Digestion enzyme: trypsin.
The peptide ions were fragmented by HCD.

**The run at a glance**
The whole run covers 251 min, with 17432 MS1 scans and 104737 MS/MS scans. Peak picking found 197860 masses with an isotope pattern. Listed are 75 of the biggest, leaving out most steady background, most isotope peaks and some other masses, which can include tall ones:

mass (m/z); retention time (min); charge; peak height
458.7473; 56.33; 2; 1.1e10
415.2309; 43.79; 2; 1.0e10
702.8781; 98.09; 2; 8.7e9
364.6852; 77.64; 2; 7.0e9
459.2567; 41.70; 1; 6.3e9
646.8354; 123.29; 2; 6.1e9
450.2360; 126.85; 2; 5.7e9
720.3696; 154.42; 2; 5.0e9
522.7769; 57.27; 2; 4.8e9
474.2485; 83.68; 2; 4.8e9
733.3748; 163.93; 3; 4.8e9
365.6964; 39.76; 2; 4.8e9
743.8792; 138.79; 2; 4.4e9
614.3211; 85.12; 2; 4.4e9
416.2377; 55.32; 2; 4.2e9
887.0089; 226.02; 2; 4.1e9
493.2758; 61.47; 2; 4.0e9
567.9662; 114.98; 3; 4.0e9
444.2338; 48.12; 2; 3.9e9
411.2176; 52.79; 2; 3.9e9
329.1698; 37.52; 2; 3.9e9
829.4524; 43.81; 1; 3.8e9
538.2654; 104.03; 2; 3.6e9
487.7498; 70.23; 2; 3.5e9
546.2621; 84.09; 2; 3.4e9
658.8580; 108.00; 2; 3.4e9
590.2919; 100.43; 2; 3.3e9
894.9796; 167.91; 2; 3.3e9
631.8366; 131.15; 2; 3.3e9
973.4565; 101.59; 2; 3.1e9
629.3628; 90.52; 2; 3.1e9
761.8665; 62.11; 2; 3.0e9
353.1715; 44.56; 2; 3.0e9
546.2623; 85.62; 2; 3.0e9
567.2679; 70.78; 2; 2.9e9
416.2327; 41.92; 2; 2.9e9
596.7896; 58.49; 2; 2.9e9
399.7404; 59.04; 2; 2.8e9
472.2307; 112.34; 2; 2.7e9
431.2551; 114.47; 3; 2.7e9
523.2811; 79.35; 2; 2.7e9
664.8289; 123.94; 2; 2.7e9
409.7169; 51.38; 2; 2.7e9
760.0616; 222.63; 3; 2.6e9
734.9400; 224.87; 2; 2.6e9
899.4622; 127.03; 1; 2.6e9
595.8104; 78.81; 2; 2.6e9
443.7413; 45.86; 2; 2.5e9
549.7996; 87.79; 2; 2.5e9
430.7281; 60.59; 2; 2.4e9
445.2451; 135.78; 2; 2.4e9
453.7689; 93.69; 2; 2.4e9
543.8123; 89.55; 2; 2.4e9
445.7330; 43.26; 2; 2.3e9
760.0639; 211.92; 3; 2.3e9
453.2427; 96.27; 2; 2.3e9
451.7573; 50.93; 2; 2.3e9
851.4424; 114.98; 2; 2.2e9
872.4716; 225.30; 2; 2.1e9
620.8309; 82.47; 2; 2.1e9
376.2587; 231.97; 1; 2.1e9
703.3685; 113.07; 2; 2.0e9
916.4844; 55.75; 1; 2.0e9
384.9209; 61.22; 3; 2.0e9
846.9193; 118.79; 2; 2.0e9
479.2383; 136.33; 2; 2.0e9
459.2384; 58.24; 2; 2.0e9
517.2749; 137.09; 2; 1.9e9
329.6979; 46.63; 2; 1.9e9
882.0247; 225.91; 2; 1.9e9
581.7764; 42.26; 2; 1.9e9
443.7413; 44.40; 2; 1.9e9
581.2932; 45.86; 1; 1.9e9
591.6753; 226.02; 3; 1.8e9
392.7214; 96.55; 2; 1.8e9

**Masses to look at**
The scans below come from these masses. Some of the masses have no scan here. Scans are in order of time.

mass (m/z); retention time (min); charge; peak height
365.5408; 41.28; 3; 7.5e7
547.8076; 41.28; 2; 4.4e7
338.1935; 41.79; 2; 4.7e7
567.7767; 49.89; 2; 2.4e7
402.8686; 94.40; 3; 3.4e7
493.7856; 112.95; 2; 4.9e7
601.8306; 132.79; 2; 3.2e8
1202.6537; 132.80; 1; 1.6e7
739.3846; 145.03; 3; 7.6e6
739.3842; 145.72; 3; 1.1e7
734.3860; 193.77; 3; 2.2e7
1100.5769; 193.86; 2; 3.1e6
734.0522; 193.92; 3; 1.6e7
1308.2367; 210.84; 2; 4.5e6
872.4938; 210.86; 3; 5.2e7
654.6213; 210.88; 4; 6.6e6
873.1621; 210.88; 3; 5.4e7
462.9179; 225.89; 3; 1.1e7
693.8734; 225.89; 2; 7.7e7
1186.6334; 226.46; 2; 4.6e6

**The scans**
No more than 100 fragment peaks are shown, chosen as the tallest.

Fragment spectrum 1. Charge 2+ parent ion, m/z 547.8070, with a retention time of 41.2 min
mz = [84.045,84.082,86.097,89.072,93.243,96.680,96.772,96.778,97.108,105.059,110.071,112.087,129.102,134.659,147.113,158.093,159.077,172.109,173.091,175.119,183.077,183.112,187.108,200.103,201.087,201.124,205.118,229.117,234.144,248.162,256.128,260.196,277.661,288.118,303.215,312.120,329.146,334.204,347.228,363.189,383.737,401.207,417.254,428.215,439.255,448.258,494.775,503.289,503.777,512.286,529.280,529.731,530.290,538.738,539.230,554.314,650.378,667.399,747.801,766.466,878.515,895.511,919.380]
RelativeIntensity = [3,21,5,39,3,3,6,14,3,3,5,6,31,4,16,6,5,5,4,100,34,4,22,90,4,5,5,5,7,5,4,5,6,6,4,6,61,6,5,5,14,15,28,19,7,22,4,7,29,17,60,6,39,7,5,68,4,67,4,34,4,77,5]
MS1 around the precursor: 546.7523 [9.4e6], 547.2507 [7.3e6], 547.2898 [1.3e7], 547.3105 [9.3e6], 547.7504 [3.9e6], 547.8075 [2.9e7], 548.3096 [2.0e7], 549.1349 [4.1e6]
Fragment ions: y_1+ +R at 175.12, y_2+ +K at 303.22, y_3+ +N at 417.25, y_4+ +H at 554.31, y_4++ at 277.66, y_5+ +L at 667.40, y_5++ at 334.20, y_6+ +V at 766.47, y_6++ at 383.74, y_7+ +E at 895.51, y_7++ at 448.26, y_8++ +Q at 512.29, b_2+ +AQ at 200.10, b_3+ +E at 329.15, b_4+ +V at 428.22, y_1-NH3+ at 158.09, y_5-NH3+ at 650.38, y_7-H2O++ at 439.26, y_8-H2O++ at 503.29, y_8-NH3++ at 503.78, b_2-NH3+ at 183.08, b_3-NH3+ at 312.12, a_2+ at 172.11, internal EV-CO at 201.12, internal EV at 229.12, imm. E-H2O at 84.05, imm. K-NH3 at 84.08, imm. L/I at 86.10, imm. H at 110.07, imm. R-NH3 at 112.09
Sequence: AQEVLHNKR
Assignment confidence: 0.99
Also possible: none close

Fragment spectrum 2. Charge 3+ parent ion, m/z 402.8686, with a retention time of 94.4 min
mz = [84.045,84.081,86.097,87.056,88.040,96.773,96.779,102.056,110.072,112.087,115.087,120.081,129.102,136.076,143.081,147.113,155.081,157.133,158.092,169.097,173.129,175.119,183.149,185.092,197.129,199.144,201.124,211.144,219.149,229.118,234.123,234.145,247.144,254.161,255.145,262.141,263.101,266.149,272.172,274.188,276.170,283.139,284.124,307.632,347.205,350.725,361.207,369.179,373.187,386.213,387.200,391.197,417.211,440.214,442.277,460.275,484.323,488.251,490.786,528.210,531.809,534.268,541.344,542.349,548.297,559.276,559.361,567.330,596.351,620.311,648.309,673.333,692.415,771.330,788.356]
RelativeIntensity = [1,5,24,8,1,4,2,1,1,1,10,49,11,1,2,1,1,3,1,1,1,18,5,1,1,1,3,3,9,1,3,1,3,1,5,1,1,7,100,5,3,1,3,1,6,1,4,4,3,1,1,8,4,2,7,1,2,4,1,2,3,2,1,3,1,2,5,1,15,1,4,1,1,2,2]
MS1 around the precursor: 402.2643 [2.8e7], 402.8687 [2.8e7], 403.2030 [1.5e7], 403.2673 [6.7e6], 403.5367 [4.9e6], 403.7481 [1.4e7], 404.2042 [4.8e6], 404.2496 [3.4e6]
Fragment ions: y_1+ +R at 175.12, y_2+ +P at 272.17, y_3+ +D at 387.20, y_4+ +F at 534.27, y_5+ +N at 648.31, b_2+ +FK at 276.17, b_3+ +D at 391.20, b_4+ +P at 488.25, b_6+ +AN at 673.33, y_1-NH3+ at 158.09, y_2-H2O+ at 254.16, y_2-NH3+ at 255.15, b_3-H2O+ at 373.19, internal PA at 169.10, internal FD at 263.10, internal PAN at 283.14, internal DPA at 284.12, imm. K-NH3 at 84.08, imm. N at 87.06, imm. D at 88.04, imm. R-NH3 at 112.09, imm. F at 120.08
Sequence: FKDPANFDPR
Assignment confidence: 0.99
Also possible: none close

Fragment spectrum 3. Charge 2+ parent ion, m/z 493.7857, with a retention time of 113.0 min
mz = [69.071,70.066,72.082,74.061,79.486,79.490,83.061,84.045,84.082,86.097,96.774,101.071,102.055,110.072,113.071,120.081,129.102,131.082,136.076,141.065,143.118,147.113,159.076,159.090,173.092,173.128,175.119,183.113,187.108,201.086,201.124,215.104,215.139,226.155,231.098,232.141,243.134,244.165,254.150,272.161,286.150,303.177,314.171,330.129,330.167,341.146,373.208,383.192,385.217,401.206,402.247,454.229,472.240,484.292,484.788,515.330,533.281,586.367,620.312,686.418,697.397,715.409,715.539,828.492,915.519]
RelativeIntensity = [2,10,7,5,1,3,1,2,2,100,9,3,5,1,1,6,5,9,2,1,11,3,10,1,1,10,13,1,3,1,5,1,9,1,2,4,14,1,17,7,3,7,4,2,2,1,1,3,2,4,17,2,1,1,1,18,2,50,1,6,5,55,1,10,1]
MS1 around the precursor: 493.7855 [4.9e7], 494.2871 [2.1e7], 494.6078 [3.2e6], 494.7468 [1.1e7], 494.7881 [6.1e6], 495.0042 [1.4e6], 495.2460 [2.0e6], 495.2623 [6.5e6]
Fragment ions: y_1+ +R at 175.12, y_2+ +Q at 303.18, y_3+ +V at 402.25, y_4+ +L at 515.33, y_5+ +A at 586.37, y_6+ +E at 715.41, y_7+ +I at 828.49, y_8+ +S at 915.52, b_2+ +AS at 159.08, b_3+ +I at 272.16, b_4+ +E at 401.21, b_5+ +A at 472.24, y_2-NH3+ at 286.15, y_3-NH3+ at 385.22, y_6-H2O+ at 697.40, b_2-H2O+ at 141.07, b_3-H2O+ at 254.15, b_4-H2O+ at 383.19, b_5-H2O+ at 454.23, a_2+ at 131.08, a_3+ at 244.17, a_4+ at 373.21, internal EA-CO at 173.09, internal SI-CO at 173.13, internal SI-H2O at 183.11, internal EA at 201.09, internal SI at 201.12, internal IE-CO at 215.14, internal IE at 243.13, internal IEA at 314.17, internal SIE at 330.17, imm. V at 72.08, imm. E-H2O at 84.05, imm. L/I at 86.10, imm. Q at 101.07, imm. E at 102.06
Sequence: ASIEALVQR
Assignment confidence: 0.99
Also possible: none close

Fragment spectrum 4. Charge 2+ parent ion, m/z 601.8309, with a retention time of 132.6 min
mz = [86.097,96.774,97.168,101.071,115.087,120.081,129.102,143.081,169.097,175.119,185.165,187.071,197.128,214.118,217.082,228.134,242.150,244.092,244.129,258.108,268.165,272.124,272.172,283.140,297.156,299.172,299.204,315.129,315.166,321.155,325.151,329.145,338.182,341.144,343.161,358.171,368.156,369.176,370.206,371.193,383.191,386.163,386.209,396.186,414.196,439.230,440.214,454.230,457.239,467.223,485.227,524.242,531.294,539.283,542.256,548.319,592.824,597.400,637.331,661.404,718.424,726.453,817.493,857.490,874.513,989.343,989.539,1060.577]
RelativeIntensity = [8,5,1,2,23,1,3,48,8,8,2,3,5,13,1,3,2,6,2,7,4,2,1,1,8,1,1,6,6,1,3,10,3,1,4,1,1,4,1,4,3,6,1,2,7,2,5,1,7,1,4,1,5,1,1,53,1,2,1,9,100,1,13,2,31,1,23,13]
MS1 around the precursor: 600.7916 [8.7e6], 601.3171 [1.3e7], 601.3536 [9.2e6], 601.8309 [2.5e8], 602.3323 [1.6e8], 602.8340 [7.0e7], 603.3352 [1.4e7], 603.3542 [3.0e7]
Fragment ions: y_1+ +R at 175.12, y_2+ +Y at 338.18, y_4+ +PL at 548.32, y_5+ +L at 661.40, y_6+ +G at 718.42, y_7+ +V at 817.49, y_8+ +G at 874.51, y_9+ +N(deam) at 989.54, y_10+ +A at 1060.58, b_2+ +AA at 143.08, b_3+ +A at 214.12, b_4+ +N(deam) at 329.15, b_5+ +G at 386.16, b_7+ +VG at 542.26, y_2-NH3+ at 321.16, y_4-NH3+ at 531.29, y_8-NH3+ at 857.49, b_5-H2O+ at 368.16, b_6-H2O+ at 467.22, b_7-H2O+ at 524.24, b_8-H2O+ at 637.33, a_2+ at 115.09, a_5+ at 358.17, precursor-H2O++ at 592.82, internal AN(deam) at 187.07, internal AN(deam)G at 244.09, internal AAN(deam) at 258.11, internal GLP at 268.17, internal N(deam)GV at 272.12, internal AAN(deam)G at 315.13, internal AN(deam)GV at 343.16, imm. L/I at 86.10
Sequence: AAAN(deam)GVGLPLYR
Assignment confidence: 0.99
Also possible: none close

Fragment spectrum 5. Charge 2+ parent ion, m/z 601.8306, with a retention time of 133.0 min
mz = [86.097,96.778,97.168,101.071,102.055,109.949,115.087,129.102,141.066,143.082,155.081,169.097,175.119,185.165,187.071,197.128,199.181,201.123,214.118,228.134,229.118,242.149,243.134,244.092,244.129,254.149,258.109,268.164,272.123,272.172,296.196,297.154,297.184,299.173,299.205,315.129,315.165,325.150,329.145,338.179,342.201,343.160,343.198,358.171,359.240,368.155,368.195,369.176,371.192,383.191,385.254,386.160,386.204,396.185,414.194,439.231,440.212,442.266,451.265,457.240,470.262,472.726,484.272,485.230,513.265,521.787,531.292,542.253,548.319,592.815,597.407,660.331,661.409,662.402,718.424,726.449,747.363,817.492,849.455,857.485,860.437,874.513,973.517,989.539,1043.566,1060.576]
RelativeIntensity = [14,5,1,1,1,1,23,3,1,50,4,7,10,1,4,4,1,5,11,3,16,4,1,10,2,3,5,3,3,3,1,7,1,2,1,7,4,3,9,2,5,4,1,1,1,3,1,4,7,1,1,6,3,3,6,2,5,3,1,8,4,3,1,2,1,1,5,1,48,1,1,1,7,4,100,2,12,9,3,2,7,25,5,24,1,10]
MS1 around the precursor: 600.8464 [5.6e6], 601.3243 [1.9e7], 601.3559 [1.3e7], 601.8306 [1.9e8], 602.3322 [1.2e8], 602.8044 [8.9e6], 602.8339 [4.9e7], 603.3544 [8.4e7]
Same precursor as scan 4 and at about the same time. The peaks in common include scan 4's y_1+, y_2+, y_4+, y_6+, y_7+, y_8+, y_9+ and y_10+.
Fragment ions: y_1+ +R at 175.12, y_2+ +Y at 338.18, y_3+ +L at 451.27, y_4+ +P at 548.32, y_6+ +GL at 718.42, y_7+ +V at 817.49, y_8+ +G at 874.51, y_9+ +N(deam) at 989.54, y_10+ +A at 1060.58, b_2+ +AA at 143.08, b_3+ +A at 214.12, b_4+ +N(deam) at 329.15, b_6+ +GV at 485.23, b_7+ +G at 542.25, y_4-NH3+ at 531.29, y_8-NH3+ at 857.49, b_5-H2O+ at 368.16, a_2+ at 115.09, a_6+ at 457.24, internal AN(deam) at 187.07, internal AN(deam)G at 244.09, internal AAN(deam) at 258.11, internal GLP at 268.16, internal N(deam)GV at 272.12, internal AAN(deam)G at 315.13, internal AN(deam)GV at 343.16, imm. L/I at 86.10
Sequence: AAAN(deam)GVGLPLYR
Assignment confidence: 0.99
Also possible: none close

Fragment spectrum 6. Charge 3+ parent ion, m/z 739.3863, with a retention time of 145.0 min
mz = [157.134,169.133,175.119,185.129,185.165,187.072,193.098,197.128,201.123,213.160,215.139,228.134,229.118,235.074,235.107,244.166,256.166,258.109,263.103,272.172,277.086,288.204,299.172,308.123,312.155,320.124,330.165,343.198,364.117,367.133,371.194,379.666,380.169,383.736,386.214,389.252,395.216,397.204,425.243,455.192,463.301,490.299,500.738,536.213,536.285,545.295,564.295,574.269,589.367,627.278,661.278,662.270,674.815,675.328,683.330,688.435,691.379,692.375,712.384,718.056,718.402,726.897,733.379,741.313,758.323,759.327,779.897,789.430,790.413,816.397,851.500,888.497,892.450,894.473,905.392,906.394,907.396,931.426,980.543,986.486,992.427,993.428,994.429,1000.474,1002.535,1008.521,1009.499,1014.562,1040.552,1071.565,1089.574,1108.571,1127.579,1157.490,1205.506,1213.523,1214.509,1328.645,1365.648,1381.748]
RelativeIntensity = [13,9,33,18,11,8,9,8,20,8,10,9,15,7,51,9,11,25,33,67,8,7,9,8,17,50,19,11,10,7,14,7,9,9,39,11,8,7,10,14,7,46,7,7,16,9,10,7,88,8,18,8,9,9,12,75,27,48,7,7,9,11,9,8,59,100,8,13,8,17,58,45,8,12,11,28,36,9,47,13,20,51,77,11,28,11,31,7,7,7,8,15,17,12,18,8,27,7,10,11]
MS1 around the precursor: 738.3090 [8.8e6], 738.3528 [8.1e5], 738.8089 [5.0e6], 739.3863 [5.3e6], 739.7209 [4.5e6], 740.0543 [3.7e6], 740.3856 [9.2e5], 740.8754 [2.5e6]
Fragment ions: y_1+ +R at 175.12, y_2+ +L at 288.20, y_3+ +T at 389.25, y_4+ +T at 490.30, y_5+ +V at 589.37, y_6+ +V at 688.44, y_7+ +Y at 851.50, y_8+ +E at 980.54, y_9+ +M(ox) at 1127.58, y_9++ at 564.30, y_11+ +NS at 1328.65, b_2+ +VL at 213.16, b_4+ +LH at 463.30, b_6+ +ND at 692.38, b_7+ +P at 789.43, b_7++ at 395.22, b_8+ +V at 888.50, b_9+ +N at 1002.54, b_10+ +S at 1089.57, b_10++ at 545.30, b_12+ +M(ox)E at 1365.65, b_12++ at 683.33, b_7-H2O++ at 386.21, b_10-H2O+ at 1071.57, b_10-H2O++ at 536.29, b_12-NH3++ at 674.82, a_2+ at 185.17, precursor-CH4SO+++ at 718.06, precursor-H2O+++ at 733.38, precursor++ at 1108.57, internal DPV at 312.16, internal SM(ox)E at 364.12, internal HND at 367.13, b_12-NH3++ iso1 at 675.33, precursor-CH4SO+++ iso1 at 718.40
Sequence: VLLHNDPVNSM(ox)EYVVTTLR
Assignment confidence: 0.99
Also possible: none close

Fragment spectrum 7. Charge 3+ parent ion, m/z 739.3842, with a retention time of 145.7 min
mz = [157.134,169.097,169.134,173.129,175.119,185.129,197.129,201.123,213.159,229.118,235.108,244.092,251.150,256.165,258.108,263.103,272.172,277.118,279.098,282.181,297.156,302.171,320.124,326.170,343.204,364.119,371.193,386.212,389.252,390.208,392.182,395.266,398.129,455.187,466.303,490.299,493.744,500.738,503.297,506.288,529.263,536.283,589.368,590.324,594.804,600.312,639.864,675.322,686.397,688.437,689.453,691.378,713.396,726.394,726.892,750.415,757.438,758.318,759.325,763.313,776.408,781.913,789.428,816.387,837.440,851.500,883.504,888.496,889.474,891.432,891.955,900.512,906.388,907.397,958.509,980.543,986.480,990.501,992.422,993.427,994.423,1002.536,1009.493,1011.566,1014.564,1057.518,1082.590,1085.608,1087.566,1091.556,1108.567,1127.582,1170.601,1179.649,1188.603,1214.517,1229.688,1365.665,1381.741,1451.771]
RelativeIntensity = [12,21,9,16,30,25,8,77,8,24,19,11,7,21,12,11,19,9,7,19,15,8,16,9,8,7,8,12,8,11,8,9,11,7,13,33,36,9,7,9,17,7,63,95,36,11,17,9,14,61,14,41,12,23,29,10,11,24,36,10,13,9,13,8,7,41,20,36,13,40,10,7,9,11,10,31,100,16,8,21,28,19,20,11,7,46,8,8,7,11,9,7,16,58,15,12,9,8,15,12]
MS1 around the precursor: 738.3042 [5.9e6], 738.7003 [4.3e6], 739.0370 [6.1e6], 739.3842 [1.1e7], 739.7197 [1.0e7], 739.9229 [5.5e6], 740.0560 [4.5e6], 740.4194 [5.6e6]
The same precursor as scan 6. Shared peaks include scan 6's y_1+, y_3+, y_4+, y_5+, y_6+, y_7+, y_8+ and y_9+.
Fragment ions: y_1+ +R at 175.12, y_3+ +TL at 389.25, y_4+ +T at 490.30, y_5+ +V at 589.37, y_6+ +V at 688.44, y_7+ +Y at 851.50, y_8+ +E at 980.54, y_9+ +M(ox) at 1127.58, b_2+ +VL at 213.16, b_7+ at 789.43, b_8+ +V at 888.50, b_9+ +N at 1002.54, b_7-H2O++ at 386.21, b_10-H2O++ at 536.28, precursor++ at 1108.57, internal VTT at 302.17, internal SM(ox)E at 364.12, internal EYV at 392.18
Sequence: VLLHNDPVNSM(ox)EYVVTTLR
Assignment confidence: 0.85
Also possible: VLLHNDPVNTM(ox)DYVVTTLR, probability 0.10
The fragments do not clearly separate these candidates.

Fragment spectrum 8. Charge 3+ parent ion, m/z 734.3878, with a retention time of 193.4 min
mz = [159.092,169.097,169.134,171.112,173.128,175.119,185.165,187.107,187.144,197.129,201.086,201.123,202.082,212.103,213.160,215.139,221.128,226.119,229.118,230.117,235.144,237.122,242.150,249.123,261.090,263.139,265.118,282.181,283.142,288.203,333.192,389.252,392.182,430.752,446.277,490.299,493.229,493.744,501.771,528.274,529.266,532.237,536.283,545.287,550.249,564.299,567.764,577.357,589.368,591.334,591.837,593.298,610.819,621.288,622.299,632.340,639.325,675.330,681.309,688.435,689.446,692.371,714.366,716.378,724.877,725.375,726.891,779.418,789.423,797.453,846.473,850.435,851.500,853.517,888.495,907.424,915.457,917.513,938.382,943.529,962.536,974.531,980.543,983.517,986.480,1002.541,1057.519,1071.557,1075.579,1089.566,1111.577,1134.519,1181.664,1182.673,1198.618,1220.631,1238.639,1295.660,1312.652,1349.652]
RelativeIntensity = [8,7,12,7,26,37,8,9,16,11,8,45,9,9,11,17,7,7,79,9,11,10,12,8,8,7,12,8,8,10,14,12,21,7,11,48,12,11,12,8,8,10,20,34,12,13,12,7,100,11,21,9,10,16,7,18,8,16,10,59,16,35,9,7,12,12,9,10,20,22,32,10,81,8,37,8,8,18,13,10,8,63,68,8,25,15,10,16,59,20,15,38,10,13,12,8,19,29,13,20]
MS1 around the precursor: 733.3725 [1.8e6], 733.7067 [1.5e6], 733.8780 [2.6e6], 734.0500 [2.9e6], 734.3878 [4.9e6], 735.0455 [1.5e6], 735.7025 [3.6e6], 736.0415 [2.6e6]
Fragment ions: y_1+ +R at 175.12, y_2+ +L at 288.20, y_3+ +T at 389.25, y_4+ +T at 490.30, y_5+ +V at 589.37, y_6+ +V at 688.44, y_7+ +Y at 851.50, y_8+ +E at 980.54, y_9+ +M at 1111.58, y_10+ +S at 1198.62, y_11+ +N at 1312.65, b_2+ +VL at 213.16, b_6+ at 692.37, b_7+ +P at 789.42, b_8+ +V at 888.50, b_9+ +N at 1002.54, b_9++ at 501.77, b_10+ +S at 1089.57, b_10++ at 545.29, b_11+ +M at 1220.63, b_11++ at 610.82, b_12+ +E at 1349.65, b_12++ at 675.33, y_8-H2O+ at 962.54, b_10-H2O+ at 1071.56, b_10-H2O++ at 536.28, a_2+ at 185.17, a_9+ at 974.53, internal PV-CO at 169.13, internal VT-CO at 173.13, internal TL-CO at 187.14, internal PV at 197.13, internal VT at 201.12, internal NS at 202.08, internal TL at 215.14, internal YV-CO at 235.14, internal ME at 261.09, internal YV at 263.14, internal EYV at 392.18, y_6+ iso1 at 689.45
Sequence: VLLHNDPVNSMEYVVTTLR at M+1
Assignment confidence: 0.99
Also possible: none close

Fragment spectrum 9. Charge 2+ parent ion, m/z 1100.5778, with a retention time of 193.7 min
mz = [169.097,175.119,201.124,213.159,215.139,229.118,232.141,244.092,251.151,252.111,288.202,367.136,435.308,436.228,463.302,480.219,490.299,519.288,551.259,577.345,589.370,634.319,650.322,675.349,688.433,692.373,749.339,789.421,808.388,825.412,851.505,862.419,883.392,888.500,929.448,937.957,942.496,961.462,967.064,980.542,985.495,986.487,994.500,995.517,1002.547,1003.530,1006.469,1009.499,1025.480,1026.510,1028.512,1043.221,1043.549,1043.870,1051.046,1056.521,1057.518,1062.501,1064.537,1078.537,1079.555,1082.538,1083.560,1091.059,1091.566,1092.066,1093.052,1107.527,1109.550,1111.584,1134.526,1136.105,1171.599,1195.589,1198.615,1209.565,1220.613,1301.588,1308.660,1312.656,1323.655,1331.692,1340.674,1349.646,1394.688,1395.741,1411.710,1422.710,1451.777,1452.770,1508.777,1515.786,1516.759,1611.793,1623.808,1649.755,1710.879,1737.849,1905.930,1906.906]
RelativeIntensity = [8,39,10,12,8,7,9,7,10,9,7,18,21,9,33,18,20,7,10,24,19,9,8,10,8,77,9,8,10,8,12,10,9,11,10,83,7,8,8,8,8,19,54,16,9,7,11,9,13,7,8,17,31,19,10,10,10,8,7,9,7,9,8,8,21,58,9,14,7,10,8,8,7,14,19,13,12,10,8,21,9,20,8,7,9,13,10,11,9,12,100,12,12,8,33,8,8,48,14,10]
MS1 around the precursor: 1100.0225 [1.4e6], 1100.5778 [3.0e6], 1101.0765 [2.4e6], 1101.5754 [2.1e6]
Against scan 7, the neutral mass is about 15.99 Da lighter. Shared peaks include scan 7's b_8+, b_9+, y_1+, y_4+, y_5+, y_6+, y_7+ and y_8+. Moved by the same mass: that scan's y_9+ to 1111.58.
Fragment ions: y_1+ +R at 175.12, y_2+ +L at 288.20, y_4+ +TT at 490.30, y_5+ +V at 589.37, y_6+ +V at 688.43, y_7+ +Y at 851.51, y_8+ +E at 980.54, y_9+ +M at 1111.58, y_10+ +S at 1198.62, y_11+ +N at 1312.66, y_12+ +V at 1411.71, y_13+ +P at 1508.78, y_14+ +D at 1623.81, y_15+ +N at 1737.85, y_16++ +H at 937.96, y_17++ +L at 994.50, y_18++ +L at 1051.05, b_2+ +VL at 213.16, b_4+ +LH at 463.30, b_5+ +N at 577.35, b_6+ +D at 692.37, b_7+ +P at 789.42, b_8+ +V at 888.50, b_9+ +N at 1002.55, b_11+ +SM at 1220.61, b_12+ +E at 1349.65, b_14+ +YV at 1611.79, y_12-NH3+ at 1394.69, y_16-NH3++ at 929.45, a_4+ at 435.31, precursor-H2O++ at 1091.57, precursor-NH3++ at 1092.07, internal VT at 201.12, internal TL at 215.14, internal LH at 251.15, internal HN at 252.11, internal HND at 367.14, internal LHND at 480.22
Sequence: VLLHNDPVNSMEYVVTTLR
Assignment confidence: 0.99
Also possible: none close

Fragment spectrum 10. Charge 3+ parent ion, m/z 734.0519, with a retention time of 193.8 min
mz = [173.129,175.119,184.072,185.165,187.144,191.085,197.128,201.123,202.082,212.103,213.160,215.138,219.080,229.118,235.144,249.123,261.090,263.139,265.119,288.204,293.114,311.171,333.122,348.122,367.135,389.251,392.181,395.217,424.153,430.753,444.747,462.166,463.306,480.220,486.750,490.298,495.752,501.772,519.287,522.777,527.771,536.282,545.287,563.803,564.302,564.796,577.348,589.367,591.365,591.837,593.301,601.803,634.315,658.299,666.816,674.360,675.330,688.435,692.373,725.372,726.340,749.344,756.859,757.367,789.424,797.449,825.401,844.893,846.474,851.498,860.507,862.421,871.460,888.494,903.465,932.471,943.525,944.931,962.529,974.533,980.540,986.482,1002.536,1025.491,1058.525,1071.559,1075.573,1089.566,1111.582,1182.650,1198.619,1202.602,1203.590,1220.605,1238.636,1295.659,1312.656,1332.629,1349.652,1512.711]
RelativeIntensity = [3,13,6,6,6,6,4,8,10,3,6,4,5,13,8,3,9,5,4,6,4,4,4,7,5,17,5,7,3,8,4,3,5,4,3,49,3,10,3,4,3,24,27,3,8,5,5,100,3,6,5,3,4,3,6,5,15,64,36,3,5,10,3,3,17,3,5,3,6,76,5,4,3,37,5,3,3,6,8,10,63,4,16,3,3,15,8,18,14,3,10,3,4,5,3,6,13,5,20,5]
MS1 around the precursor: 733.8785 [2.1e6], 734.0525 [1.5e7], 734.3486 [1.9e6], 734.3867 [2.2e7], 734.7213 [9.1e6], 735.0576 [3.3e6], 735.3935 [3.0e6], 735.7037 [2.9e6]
The same neutral mass as scan 9, at another charge and at about the same time. Shared peaks include that scan's y_4+, y_5+, y_6+, y_7+, y_8+, y_9+, y_10+ and y_11+.
Fragment ions: y_1+ +R at 175.12, y_2+ +L at 288.20, y_3+ +T at 389.25, y_4+ +T at 490.30, y_5+ +V at 589.37, y_6+ +V at 688.44, y_7+ +Y at 851.50, y_8+ +E at 980.54, y_9+ +M at 1111.58, y_10+ +S at 1198.62, y_11+ +N at 1312.66, b_2+ +VL at 213.16, b_4+ +LH at 463.31, b_5+ +N at 577.35, b_6+ +D at 692.37, b_7+ +P at 789.42, b_7++ at 395.22, b_8+ +V at 888.49, b_8++ at 444.75, b_9+ +N at 1002.54, b_9++ at 501.77, b_10+ +S at 1089.57, b_10++ at 545.29, b_11+ +M at 1220.61, b_12+ +E at 1349.65, b_12++ at 675.33, b_13+ +Y at 1512.71, b_13++ at 756.86, y_8-H2O+ at 962.53, b_6-H2O+ at 674.36, b_8-NH3+ at 871.46, b_10-H2O+ at 1071.56, b_10-H2O++ at 536.28, b_11-H2O+ at 1202.60, b_11-NH3+ at 1203.59, b_11-H2O++ at 601.80, b_12-NH3+ at 1332.63, b_12-NH3++ at 666.82, a_2+ at 185.17, a_8+ at 860.51, a_9+ at 974.53, internal VT-CO at 173.13, internal NS-H2O at 184.07, internal TL-CO at 187.14, internal SM-CO at 191.09, internal PV at 197.13, internal VT at 201.12, internal NS at 202.08, internal TL at 215.14, internal SM at 219.08, internal YV-CO at 235.14, internal ME at 261.09, internal YV at 263.14, internal EY-CO at 265.12, internal EY at 293.11, internal PVN at 311.17, internal NSM at 333.12, internal SME at 348.12, internal HND at 367.14, internal EYV at 392.18, internal MEY at 424.15, internal NSME at 462.17, internal LHND at 480.22, b_13++ iso1 at 757.37
Sequence: VLLHNDPVNSMEYVVTTLR
Assignment confidence: 0.99
Also possible: none close

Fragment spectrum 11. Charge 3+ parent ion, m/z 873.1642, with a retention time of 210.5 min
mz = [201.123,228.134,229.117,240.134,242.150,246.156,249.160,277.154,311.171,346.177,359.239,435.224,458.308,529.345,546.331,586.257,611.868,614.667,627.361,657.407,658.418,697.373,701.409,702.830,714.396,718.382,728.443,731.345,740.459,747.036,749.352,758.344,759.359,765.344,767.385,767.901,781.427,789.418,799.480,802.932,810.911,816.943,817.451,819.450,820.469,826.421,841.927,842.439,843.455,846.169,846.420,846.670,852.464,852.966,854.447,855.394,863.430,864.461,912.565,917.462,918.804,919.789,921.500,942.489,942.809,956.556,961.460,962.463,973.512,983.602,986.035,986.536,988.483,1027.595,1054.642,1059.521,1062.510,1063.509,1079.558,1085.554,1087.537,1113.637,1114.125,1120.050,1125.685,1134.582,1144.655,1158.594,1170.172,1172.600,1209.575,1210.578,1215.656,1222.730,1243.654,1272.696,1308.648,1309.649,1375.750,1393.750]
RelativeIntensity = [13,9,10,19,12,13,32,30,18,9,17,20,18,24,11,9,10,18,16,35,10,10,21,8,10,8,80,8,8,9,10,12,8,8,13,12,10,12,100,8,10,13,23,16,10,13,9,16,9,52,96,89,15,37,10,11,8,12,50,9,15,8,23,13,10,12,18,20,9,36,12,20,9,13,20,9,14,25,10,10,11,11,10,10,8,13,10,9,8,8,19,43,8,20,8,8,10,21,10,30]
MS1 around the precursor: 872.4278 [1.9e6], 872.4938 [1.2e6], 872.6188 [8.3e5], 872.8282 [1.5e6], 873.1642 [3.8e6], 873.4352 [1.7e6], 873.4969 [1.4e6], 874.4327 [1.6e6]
Fragment ions: y_2+ +AR at 246.16, y_3+ +L at 359.24, y_4+ +V at 458.31, y_5+ +A at 529.35, y_6+ +Q at 657.41, y_7+ +A at 728.44, y_8+ +A at 799.48, y_9+ +L at 912.57, y_10+ +A at 983.60, y_11+ +A at 1054.64, y_12+ +A at 1125.69, y_13+ +P at 1222.73, y_13++ at 611.87, y_21++ at 986.04, y_24++ +GVV at 1113.64, y_25++ +L at 1170.17, b_2+ +YL at 277.15, b_5+ +LGV at 546.33, b_14+ at 1393.75, b_14++ at 697.37, b_16++ +PA at 781.43, b_17++ +A at 816.94, b_18++ +A at 852.46, b_14-H2O+ at 1375.75, b_18-H2O++ at 843.46, a_2+ at 249.16, internal PAA at 240.13, internal IGA at 242.15, internal PAAA at 311.17, y_6+ iso1 at 658.42, b_17++ iso1 at 817.45, b_18++ iso1 at 852.97, y_21++ iso1 at 986.54, y_24++ iso1 at 1114.13
Sequence: YLLGVVPHEIGAGSPAAALAAQAVLAR at M+2
Assignment confidence: 0.99
Also possible: none close

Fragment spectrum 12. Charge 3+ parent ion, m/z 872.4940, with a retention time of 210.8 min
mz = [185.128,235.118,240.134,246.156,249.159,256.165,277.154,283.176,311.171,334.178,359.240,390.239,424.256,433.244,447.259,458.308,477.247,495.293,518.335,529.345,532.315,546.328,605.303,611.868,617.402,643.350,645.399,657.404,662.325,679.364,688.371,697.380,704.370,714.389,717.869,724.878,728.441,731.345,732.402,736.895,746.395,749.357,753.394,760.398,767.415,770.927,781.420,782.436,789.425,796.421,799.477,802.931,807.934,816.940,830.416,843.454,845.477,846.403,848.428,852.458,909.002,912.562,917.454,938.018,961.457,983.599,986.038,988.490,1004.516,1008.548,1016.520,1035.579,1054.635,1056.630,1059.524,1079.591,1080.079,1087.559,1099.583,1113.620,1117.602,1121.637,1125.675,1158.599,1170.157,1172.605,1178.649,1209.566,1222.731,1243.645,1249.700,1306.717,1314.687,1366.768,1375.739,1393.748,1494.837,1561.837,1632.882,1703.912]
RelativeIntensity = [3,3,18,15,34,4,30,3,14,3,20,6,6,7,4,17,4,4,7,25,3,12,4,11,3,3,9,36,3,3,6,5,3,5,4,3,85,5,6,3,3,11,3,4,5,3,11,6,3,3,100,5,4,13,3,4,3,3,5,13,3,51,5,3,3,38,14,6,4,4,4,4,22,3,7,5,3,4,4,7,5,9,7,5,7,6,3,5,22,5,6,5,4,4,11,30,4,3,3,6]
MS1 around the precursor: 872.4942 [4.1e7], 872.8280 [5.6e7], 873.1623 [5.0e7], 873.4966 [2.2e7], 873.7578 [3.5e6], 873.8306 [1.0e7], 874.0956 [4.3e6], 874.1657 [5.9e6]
Fragment ions: y_2+ +AR at 246.16, y_3+ +L at 359.24, y_4+ +V at 458.31, y_5+ +A at 529.35, y_6+ +Q at 657.40, y_7+ +A at 728.44, y_8+ +A at 799.48, y_9+ +L at 912.56, y_10+ +A at 983.60, y_11+ +A at 1054.64, y_12+ +A at 1125.68, y_13+ +P at 1222.73, y_13++ at 611.87, y_15+ +GS at 1366.77, y_17+ +GA at 1494.84, y_21++ at 986.04, y_22++ +V at 1035.58, y_24++ +GV at 1113.62, y_25++ +L at 1170.16, b_2+ +YL at 277.15, b_3+ +L at 390.24, b_4+ +G at 447.26, b_5+ +V at 546.33, b_6+ +V at 645.40, b_9+ +PHE at 1008.55, b_10+ +I at 1121.64, b_11+ +G at 1178.65, b_12+ +A at 1249.70, b_13+ +G at 1306.72, b_14+ +S at 1393.75, b_14++ at 697.38, b_16+ +PA at 1561.84, b_16++ at 781.42, b_17+ +A at 1632.88, b_17++ at 816.94, b_18+ +A at 1703.91, b_18++ at 852.46, b_19++ +L at 909.00, b_23++ at 1079.59, b_14-H2O+ at 1375.74, b_14-H2O++ at 688.37, b_15-H2O++ at 736.90, b_17-H2O++ at 807.93, b_18-H2O++ at 843.45, a_2+ at 249.16, a_5+ at 518.34, a_6+ at 617.40, internal AL at 185.13, internal PH at 235.12, internal PAA at 240.13, internal GVV at 256.17, internal PAAA at 311.17, internal PAAAL at 424.26, internal PHEI at 477.25, internal PAAALA at 495.29, internal PHEIGA at 605.30, b_23++ iso1 at 1080.08
Sequence: YLLGVVPHEIGAGSPAAALAAQAVLAR
Assignment confidence: 0.99
Also possible: none close

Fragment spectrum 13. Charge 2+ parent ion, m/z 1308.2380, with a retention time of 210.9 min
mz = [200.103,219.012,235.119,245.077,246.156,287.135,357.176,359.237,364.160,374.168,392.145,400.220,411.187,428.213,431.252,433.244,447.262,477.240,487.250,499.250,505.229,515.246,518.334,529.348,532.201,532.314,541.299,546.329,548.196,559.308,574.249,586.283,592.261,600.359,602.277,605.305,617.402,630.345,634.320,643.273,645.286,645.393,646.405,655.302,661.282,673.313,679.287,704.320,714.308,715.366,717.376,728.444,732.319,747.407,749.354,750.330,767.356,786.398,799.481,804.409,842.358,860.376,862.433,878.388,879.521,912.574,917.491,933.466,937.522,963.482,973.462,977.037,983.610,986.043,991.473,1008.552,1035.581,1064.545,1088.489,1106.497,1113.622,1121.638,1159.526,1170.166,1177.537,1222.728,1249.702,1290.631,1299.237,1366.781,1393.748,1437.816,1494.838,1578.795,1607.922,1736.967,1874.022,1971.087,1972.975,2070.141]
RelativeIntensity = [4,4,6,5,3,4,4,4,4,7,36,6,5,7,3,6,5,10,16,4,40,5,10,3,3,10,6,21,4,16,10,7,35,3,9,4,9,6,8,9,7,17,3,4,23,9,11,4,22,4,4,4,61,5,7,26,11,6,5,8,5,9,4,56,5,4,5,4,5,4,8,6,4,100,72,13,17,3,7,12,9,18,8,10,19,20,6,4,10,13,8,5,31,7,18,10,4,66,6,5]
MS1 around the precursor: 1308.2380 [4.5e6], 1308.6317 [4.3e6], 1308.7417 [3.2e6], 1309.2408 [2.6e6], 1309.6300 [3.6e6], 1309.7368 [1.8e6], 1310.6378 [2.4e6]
Same neutral mass as scan 12, in a different charge state and at about the same time. Shared peaks include scan 12's y_10+, y_13+, y_15+, y_17+, y_21++, y_22++, y_24++ and y_25++.
Fragment ions: y_2+ +AR at 246.16, y_3+ +L at 359.24, y_5+ +AV at 529.35, y_7+ +AQ at 728.44, y_8+ +A at 799.48, y_9+ +L at 912.57, y_10+ +A at 983.61, y_13+ +PAA at 1222.73, y_15+ +GS at 1366.78, y_16+ +A at 1437.82, y_17+ +G at 1494.84, y_18+ +I at 1607.92, y_19+ +E at 1736.97, y_20+ +H at 1874.02, y_20++ at 937.52, y_21+ +P at 1971.09, y_21++ at 986.04, y_22+ +V at 2070.14, y_22++ at 1035.58, y_24++ +GV at 1113.62, y_25++ +L at 1170.17, b_4+ at 447.26, b_5+ +V at 546.33, b_6+ +V at 645.39, b_8+ +PH at 879.52, b_9+ +E at 1008.55, b_10+ +I at 1121.64, b_12+ +GA at 1249.70, b_14+ +GS at 1393.75, y_21-H2O++ at 977.04, a_5+ at 518.33, a_6+ at 617.40, precursor-H2O++ at 1299.24, internal PHE at 364.16, internal PHEI at 477.24, internal PHEIGA at 605.31, b_6+ iso1 at 646.41
Sequence: YLLGVVPHEIGAGSPAAALAAQAVLAR
Assignment confidence: 0.99
Also possible: none close

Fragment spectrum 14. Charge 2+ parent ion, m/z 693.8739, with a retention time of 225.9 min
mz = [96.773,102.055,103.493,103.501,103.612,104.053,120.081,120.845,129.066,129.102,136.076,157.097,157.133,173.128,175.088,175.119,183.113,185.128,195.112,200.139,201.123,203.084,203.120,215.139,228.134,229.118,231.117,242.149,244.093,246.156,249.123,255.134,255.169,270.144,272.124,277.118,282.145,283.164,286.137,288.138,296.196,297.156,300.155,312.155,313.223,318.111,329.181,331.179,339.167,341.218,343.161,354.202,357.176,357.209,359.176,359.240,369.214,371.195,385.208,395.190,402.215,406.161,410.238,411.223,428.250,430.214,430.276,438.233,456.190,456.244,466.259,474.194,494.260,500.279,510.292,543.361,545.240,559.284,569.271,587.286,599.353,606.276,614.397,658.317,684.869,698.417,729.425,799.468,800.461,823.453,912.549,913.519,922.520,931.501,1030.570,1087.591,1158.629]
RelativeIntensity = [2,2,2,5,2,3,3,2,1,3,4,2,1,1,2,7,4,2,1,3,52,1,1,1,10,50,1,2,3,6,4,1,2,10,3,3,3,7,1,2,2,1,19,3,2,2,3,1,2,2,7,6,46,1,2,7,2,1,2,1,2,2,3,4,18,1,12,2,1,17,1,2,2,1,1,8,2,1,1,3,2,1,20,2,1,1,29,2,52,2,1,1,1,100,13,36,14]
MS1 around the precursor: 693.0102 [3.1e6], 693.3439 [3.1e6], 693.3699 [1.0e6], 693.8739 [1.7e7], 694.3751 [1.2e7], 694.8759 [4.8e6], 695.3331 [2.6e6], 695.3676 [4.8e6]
Fragment ions: y_1+ +R at 175.12, y_2+ +A at 246.16, y_3+ +L at 359.24, y_4+ +A at 430.28, y_5+ +L at 543.36, y_6+ +A at 614.40, y_7+ +D at 729.43, y_8+ +A at 800.46, y_9+ +M at 931.50, y_9++ at 466.26, y_10+ +V at 1030.57, y_11+ +G at 1087.59, y_12+ +A at 1158.63, b_2+ +DL at 229.12, b_3+ +A at 300.16, b_4+ +G at 357.18, b_5+ +V at 456.24, b_6+ +M at 587.29, b_7+ +A at 658.32, b_3-H2O+ at 282.15, b_4-H2O+ at 339.17, b_5-H2O+ at 438.23, b_6-H2O+ at 569.27, a_2+ at 201.12, a_4+ at 329.18, a_5+ at 428.25, a_6+ at 559.28, precursor-H2O++ at 684.87, internal AG at 129.07, internal GV-CO at 129.10, internal GV at 157.10, internal LA-CO at 157.13, internal MA-CO at 175.09, internal LA at 185.13, internal MA at 203.08, internal VM-CO at 203.12, internal AGV at 228.13, internal VM at 231.12, internal LAG at 242.15, internal GVM at 288.14, internal MAD at 318.11, internal LAGV at 341.22, internal AGVM at 359.18, internal ADAL at 371.20, imm. M at 104.05
Sequence: DLAGVMADALALAR
Assignment confidence: 0.99
Also possible: none close

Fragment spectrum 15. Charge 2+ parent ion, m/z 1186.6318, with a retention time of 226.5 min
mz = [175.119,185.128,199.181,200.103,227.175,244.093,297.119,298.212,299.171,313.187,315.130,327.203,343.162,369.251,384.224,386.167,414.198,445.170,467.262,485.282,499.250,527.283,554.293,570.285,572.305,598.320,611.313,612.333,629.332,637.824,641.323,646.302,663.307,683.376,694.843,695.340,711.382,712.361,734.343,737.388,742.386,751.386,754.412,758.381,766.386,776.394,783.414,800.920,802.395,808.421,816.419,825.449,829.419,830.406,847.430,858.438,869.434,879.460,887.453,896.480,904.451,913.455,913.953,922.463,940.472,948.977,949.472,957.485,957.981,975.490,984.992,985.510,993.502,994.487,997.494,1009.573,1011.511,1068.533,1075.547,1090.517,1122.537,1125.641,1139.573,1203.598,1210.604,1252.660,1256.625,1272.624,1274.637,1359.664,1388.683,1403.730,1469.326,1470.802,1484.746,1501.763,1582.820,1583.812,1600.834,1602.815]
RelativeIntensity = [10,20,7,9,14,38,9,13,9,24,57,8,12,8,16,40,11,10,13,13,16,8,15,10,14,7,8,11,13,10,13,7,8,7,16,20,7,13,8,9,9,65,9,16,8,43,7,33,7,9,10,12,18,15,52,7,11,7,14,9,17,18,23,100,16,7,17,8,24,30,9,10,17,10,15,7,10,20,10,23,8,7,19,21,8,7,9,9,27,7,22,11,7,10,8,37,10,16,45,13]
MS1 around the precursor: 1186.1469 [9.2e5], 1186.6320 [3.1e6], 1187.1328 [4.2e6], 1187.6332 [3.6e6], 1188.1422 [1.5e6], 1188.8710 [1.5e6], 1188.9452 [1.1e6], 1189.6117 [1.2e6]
Fragment ions: b_2+ +IA at 185.13, b_3+ +Q at 313.19, b_4+ +A at 384.22, b_6+ +TS at 572.31, b_8+ +GF at 776.39, b_9+ +A at 847.43, b_10+ +G at 904.45, b_11+ +A at 975.49, b_12+ +D at 1090.52, b_13+ +L at 1203.60, b_14+ +A at 1274.64, b_15+ +N at 1388.68, b_16+ +L at 1501.76, b_17+ +V at 1600.83, y_4-H2O+ at 369.25, y_8-H2O+ at 754.41, b_5-H2O+ at 467.26, b_6-H2O+ at 554.29, b_7-H2O+ at 611.31, b_8-H2O+ at 758.38, b_9-H2O+ at 829.42, b_9-NH3+ at 830.41, b_11-H2O+ at 957.49, b_14-H2O+ at 1256.63, b_16-NH3+ at 1484.75, b_17-H2O+ at 1582.82, b_17-NH3+ at 1583.81, internal AGA at 200.10, internal GAD at 244.09, internal NEA-H2O at 297.12, internal ALL at 298.21, internal LAN at 299.17, internal NEA at 315.13, internal NLV at 327.20, internal VNE at 343.16, internal NEAA at 386.17, internal DLAN at 414.20
Sequence: IAQATSGFAGADLANLVNEAALLAA
Assignment confidence: 0.99
Also possible: none close

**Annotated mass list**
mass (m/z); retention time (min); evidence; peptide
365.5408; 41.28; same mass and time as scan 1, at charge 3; AQEVLHNKR
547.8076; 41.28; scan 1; AQEVLHNKR
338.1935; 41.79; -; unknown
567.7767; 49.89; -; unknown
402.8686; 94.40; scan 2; FKDPANFDPR
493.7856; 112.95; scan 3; ASIEALVQR
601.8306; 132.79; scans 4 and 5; AAAN(deam)GVGLPLYR
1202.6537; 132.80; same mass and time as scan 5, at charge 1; AAAN(deam)GVGLPLYR
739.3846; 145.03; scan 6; VLLHNDPVNSM(ox)EYVVTTLR
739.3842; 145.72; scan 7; VLLHNDPVNSM(ox)EYVVTTLR
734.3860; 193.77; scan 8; VLLHNDPVNSMEYVVTTLR at M+1
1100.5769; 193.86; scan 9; VLLHNDPVNSMEYVVTTLR
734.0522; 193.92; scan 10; VLLHNDPVNSMEYVVTTLR
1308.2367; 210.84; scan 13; YLLGVVPHEIGAGSPAAALAAQAVLAR
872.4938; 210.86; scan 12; YLLGVVPHEIGAGSPAAALAAQAVLAR
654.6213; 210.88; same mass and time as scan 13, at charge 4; YLLGVVPHEIGAGSPAAALAAQAVLAR
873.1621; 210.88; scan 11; YLLGVVPHEIGAGSPAAALAAQAVLAR at M+2
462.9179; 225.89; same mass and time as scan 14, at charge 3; DLAGVMADALALAR
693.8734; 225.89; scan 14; DLAGVMADALALAR
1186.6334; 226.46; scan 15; IAQATSGFAGADLANLVNEAALLAA